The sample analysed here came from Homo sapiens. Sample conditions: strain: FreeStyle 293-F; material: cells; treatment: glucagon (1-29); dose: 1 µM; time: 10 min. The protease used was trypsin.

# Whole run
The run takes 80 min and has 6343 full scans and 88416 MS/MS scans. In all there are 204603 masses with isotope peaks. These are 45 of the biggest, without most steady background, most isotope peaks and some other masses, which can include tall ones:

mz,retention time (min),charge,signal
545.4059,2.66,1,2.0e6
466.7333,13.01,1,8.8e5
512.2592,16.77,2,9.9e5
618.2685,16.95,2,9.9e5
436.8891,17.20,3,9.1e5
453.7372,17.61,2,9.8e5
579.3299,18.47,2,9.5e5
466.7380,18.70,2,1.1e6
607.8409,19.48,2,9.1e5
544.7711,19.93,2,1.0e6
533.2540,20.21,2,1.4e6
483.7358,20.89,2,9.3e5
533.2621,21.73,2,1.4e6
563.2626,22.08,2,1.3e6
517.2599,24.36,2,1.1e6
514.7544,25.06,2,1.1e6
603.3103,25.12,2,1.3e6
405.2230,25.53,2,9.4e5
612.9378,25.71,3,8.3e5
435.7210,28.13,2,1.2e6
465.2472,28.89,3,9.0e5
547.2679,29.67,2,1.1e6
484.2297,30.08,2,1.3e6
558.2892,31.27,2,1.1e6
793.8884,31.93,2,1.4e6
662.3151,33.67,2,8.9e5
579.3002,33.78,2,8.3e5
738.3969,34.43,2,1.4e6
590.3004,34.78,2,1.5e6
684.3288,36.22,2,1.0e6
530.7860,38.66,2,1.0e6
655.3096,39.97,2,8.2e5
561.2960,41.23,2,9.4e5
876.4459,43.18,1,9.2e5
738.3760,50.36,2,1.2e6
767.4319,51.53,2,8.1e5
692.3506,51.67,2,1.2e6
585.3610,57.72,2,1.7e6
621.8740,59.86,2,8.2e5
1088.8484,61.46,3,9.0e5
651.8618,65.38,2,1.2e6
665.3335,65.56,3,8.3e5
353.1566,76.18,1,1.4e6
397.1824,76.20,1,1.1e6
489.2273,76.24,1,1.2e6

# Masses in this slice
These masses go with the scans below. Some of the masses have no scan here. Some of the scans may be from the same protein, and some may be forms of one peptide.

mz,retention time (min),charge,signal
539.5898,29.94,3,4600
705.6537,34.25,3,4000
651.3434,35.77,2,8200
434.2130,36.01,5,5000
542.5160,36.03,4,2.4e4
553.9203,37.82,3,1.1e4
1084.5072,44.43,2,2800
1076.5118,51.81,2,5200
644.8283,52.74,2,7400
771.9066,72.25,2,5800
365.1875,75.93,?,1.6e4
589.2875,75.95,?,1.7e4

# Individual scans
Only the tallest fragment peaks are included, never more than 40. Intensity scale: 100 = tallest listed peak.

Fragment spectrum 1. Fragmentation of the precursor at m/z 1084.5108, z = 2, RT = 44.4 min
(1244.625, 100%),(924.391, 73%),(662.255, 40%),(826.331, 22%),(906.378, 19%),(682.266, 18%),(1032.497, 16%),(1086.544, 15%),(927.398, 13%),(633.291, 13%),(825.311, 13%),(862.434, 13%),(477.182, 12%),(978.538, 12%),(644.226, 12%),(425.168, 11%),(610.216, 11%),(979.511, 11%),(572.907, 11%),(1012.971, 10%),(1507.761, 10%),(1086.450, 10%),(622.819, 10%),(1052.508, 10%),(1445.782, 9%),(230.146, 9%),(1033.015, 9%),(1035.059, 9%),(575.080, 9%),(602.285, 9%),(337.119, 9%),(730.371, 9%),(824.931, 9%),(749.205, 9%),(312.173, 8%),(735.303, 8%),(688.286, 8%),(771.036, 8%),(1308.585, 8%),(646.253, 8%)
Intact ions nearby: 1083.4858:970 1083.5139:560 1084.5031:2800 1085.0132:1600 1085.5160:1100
Candidate: GSC(cam)TAGGAYVPAM(ox)ADENIIVR
ID confidence: 0.40
Fragment matches:
- y11, 1244.625
- y11++, 622.819
- b5, 477.182
- b8, 662.255
- b9, 825.311
- b10, 924.391
- b10-H2O, 906.378
- parent-CH4SO++, 1052.508

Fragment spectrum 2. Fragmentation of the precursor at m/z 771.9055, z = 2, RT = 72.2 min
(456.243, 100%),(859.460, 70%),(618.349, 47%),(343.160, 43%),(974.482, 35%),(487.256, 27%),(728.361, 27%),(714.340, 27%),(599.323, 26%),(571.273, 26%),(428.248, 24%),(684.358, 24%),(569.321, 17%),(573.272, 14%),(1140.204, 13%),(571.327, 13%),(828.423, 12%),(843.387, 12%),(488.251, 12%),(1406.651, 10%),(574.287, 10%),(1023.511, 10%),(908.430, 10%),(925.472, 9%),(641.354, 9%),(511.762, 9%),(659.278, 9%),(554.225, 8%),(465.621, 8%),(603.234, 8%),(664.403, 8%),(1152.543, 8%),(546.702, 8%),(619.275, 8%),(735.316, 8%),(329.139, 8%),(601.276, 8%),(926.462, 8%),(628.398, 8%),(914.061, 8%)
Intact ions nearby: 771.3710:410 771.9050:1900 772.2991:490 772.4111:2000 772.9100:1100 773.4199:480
Candidate: IDNLIDPGSPFLEL
ID confidence: 0.90
Fragment matches:
- y5, 618.349
- y8, 859.460
- y9, 974.482
- b3, 343.160
- b4, 456.243
- b5, 569.321
- b6, 684.358
- b9, 925.472
- b9-NH3, 908.430
- b11-NH3, 1152.543
- a4, 428.248
- internal PFLE, 487.256
- internal PGSPFL, 599.323

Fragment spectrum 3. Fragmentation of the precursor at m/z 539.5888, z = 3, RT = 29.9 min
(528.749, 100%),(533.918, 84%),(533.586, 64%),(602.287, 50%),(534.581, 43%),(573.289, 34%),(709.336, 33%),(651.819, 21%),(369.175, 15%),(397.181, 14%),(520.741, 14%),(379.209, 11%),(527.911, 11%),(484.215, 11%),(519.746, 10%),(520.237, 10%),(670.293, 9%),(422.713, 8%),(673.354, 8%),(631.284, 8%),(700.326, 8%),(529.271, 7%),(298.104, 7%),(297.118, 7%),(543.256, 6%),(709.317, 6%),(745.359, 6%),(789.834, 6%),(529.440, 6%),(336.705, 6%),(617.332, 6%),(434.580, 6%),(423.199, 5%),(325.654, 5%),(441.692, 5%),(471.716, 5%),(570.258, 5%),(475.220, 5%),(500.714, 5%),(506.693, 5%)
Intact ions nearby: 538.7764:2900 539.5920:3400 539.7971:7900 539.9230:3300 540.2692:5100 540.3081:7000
Candidate: QADVFPDRDH(cam)FGR
ID confidence: 0.75
Fragment matches:
- y3, 379.209
- y4, 573.289
- y6++, 422.713
- y8++, 528.749
- y9++, 602.287
- y10++, 651.819
- y11++, 709.336
- y7-NH3++, 471.716
- y8-H2O++, 519.746
- y8-NH3++, 520.237
- y11-H2O++, 700.326
- b3-H2O, 297.118
- b3-NH3, 298.104
- b5-H2O, 543.256
- parent-H2O+++, 533.586
- parent-NH3+++, 533.918
- internal PDRD, 484.215

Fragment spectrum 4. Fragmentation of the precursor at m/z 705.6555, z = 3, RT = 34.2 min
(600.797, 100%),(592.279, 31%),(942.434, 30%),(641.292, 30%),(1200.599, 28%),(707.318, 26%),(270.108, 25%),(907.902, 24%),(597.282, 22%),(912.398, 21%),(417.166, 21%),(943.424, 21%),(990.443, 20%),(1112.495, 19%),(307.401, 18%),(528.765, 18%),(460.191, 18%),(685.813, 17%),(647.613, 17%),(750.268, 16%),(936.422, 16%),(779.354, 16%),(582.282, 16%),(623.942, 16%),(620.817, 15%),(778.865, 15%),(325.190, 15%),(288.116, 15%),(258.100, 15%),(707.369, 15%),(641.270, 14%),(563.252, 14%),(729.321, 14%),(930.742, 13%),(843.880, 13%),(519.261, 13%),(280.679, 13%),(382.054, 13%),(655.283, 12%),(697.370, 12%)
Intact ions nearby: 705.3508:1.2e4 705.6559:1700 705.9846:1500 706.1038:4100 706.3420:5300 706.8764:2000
Candidate: AATGEEVSAEDLGGADLH(cam)C(cam)R
ID confidence: 0.30
Competing matches: AATGEEVSAEDLGGAD(cam)LHC(cam)R (0.05)
Same sequence; the site is what is uncertain.
Fragment matches under the best match:
- y8, 942.434
- y12++, 685.813
- y13++, 729.321
- y14++, 778.865
- y16++, 907.902
- y17++, 936.422
- y9-H2O++, 519.261
- y11-H2O++, 641.292

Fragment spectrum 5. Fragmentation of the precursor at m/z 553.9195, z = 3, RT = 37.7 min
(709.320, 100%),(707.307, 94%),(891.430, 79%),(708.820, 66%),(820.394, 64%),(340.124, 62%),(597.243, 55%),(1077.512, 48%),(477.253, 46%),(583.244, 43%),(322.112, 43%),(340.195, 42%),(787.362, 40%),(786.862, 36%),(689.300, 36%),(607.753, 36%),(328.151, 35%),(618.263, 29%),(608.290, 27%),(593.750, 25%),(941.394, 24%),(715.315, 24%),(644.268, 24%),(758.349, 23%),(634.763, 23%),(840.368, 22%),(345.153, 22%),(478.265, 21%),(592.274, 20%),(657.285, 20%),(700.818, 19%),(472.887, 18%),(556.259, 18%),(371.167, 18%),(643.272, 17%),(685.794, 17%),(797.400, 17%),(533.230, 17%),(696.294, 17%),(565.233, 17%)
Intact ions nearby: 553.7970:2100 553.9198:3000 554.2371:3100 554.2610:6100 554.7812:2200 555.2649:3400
Candidate: SGVSDHWALDDHHAL
ID confidence: 0.99
Fragment matches:
- y3, 340.195
- y4, 477.253
- y5, 592.274
- y6, 707.307
- y7, 820.394
- y8, 891.430
- y9, 1077.512
- y12++, 708.820
- y13++, 758.349
- y14++, 786.862
- b6, 583.244
- b8, 840.368
- y6-H2O, 689.300
- y6-H2O++, 345.153
- b6-H2O, 565.233
- internal SDH-H2O, 322.112
- internal SDH, 340.124
- y12++ isotope, 709.320
- y14++ isotope, 787.362

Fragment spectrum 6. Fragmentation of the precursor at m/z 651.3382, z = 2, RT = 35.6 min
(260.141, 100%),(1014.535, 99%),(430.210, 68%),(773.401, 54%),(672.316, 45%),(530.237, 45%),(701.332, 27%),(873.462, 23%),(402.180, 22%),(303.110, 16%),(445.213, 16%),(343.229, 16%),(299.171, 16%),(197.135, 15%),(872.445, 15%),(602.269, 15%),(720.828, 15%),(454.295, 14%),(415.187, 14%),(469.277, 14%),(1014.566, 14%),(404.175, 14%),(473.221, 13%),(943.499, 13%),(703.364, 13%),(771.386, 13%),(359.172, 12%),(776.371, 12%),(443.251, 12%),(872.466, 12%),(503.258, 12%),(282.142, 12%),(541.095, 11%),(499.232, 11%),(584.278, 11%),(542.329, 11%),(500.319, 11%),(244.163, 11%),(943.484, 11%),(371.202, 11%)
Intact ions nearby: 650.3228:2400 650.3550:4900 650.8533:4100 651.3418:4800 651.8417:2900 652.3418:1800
Candidate: (cam)-MVAAVAC(cam)AQVPK
ID confidence: 0.70
Fragment matches:
- y2, 244.163
- y3, 343.229
- y5, 542.329
- y7, 773.401
- y8, 872.466
- y9, 943.499
- y10, 1014.535
- b3, 359.172
- b4, 430.210
- a2, 260.141
- internal AQV, 299.171
- internal AC(cam)A, 303.110
- internal AVAC(cam), 402.180

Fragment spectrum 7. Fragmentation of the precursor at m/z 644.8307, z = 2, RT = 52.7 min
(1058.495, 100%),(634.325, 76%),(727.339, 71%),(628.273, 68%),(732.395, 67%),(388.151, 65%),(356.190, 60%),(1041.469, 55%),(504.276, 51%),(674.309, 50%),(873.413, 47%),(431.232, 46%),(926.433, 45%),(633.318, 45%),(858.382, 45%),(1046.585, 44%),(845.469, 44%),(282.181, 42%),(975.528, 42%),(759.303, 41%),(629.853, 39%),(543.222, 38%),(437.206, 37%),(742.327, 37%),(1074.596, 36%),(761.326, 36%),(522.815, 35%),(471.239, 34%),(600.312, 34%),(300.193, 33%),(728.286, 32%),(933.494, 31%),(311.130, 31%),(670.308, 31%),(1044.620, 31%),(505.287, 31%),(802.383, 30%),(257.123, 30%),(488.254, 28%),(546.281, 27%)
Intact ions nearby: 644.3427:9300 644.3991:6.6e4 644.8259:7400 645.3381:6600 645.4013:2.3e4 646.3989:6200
Candidate: ISVMGGEQAANVL
ID confidence: 0.99
Fragment matches:
- b3, 300.193
- b4, 431.232
- b5, 488.254
- b8, 802.383
- b9, 873.413
- b11, 1058.495
- b3-H2O, 282.181
- b10-H2O, 926.433
- b11-NH3, 1041.469
- internal AAN, 257.123
- internal AANV, 356.190

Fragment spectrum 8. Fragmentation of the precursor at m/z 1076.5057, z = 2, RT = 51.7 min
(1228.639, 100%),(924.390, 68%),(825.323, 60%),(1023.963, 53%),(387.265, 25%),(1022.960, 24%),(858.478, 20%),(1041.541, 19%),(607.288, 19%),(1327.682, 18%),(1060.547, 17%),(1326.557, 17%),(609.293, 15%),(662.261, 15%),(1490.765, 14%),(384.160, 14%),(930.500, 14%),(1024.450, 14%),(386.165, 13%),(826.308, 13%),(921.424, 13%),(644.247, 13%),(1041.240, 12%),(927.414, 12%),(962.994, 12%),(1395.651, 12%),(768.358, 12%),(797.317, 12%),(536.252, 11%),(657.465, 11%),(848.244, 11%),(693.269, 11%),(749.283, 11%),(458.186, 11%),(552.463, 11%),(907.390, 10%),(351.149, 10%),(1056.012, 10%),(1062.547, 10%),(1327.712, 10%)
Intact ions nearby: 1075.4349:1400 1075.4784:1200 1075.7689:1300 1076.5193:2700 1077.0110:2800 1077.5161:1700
Candidate: GSC(cam)TAGGAYVPAMADENIIVR
ID confidence: 0.90
Fragment matches:
- y3, 387.265
- y7, 858.478
- y9, 1060.547
- y11, 1228.639
- y12, 1327.712
- y13, 1490.765
- b8, 662.261
- b9, 825.323
- b10, 924.390
- b8-H2O, 644.247

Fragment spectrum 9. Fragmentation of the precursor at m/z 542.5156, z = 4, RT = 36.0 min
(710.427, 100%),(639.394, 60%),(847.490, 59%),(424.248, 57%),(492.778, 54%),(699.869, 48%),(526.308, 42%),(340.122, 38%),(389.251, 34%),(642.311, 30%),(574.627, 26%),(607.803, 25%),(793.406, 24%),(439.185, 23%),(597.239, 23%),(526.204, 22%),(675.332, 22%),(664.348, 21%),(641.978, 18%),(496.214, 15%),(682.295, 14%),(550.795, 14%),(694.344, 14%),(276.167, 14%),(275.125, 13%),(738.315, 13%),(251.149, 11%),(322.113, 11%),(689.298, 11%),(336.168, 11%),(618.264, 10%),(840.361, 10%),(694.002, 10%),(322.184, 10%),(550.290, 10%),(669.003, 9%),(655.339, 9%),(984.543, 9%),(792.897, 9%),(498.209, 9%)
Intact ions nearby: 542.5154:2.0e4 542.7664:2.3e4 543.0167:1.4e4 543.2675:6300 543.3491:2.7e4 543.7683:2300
Compared with scan 5, the neutral mass is about 507.30 Da heavier. The peaks in common include scan 5's b8. Shifted by that mass: that scan's y3 to 847.490 (y7 here), y4 to 984.543 (y8 here).
Candidate: SGVSDHWALDDHHALHLTR
ID confidence: 0.99
Fragment matches:
- y2, 276.167
- y3, 389.251
- y4, 526.308
- y5, 639.394
- y6, 710.427
- y7, 847.490
- y7++, 424.248
- y8, 984.543
- y8++, 492.778
- y9++, 550.290
- y10++, 607.803
- y11++, 664.348
- y12++, 699.869
- y13++, 792.897
- y14+++, 574.627
- y16+++, 641.978
- y18+++, 694.002
- b8, 840.361
- y11-H2O++, 655.339
- internal LH, 251.149
- internal HH, 275.125
- internal SDH-H2O, 322.113
- internal SDH, 340.122
- internal SDHW, 526.204
- y16+++ isotope, 642.311

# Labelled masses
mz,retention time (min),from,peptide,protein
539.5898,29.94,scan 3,QADVFPDRDH(cam)FGR (uncertain),"MCCC2, if the peptide is right"
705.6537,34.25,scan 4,AATGEEVSAEDLGGADLH(cam)C(cam)R (only a guess),"MCCC2, if the peptide is right"
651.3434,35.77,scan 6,(cam)-MVAAVAC(cam)AQVPK (uncertain),"MCCC2, if the peptide is right"
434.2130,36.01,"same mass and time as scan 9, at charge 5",SGVSDHWALDDHHALHLTR,MCCC2
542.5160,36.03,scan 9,SGVSDHWALDDHHALHLTR,MCCC2
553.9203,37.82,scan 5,SGVSDHWALDDHHAL,MCCC2
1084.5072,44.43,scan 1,GSC(cam)TAGGAYVPAM(ox)ADENIIVR (only a guess),"MCCC2, if the peptide is right"
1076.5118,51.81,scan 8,GSC(cam)TAGGAYVPAMADENIIVR,MCCC2
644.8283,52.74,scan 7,ISVMGGEQAANVL,MCCC2
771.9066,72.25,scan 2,IDNLIDPGSPFLEL,MCCC2
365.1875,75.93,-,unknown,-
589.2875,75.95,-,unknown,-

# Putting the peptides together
- Scans 2, 5, 7, 8 and 9: 5 peptides of Methylcrotonoyl-CoA carboxylase beta chain, mitochondrial (MCCC2, Q9HCC0). These scans cover residues 87-100, 214-234, 270-288 and 470-482 of its 563 residues. Scans 1, 3, 4 and 6 may belong here too.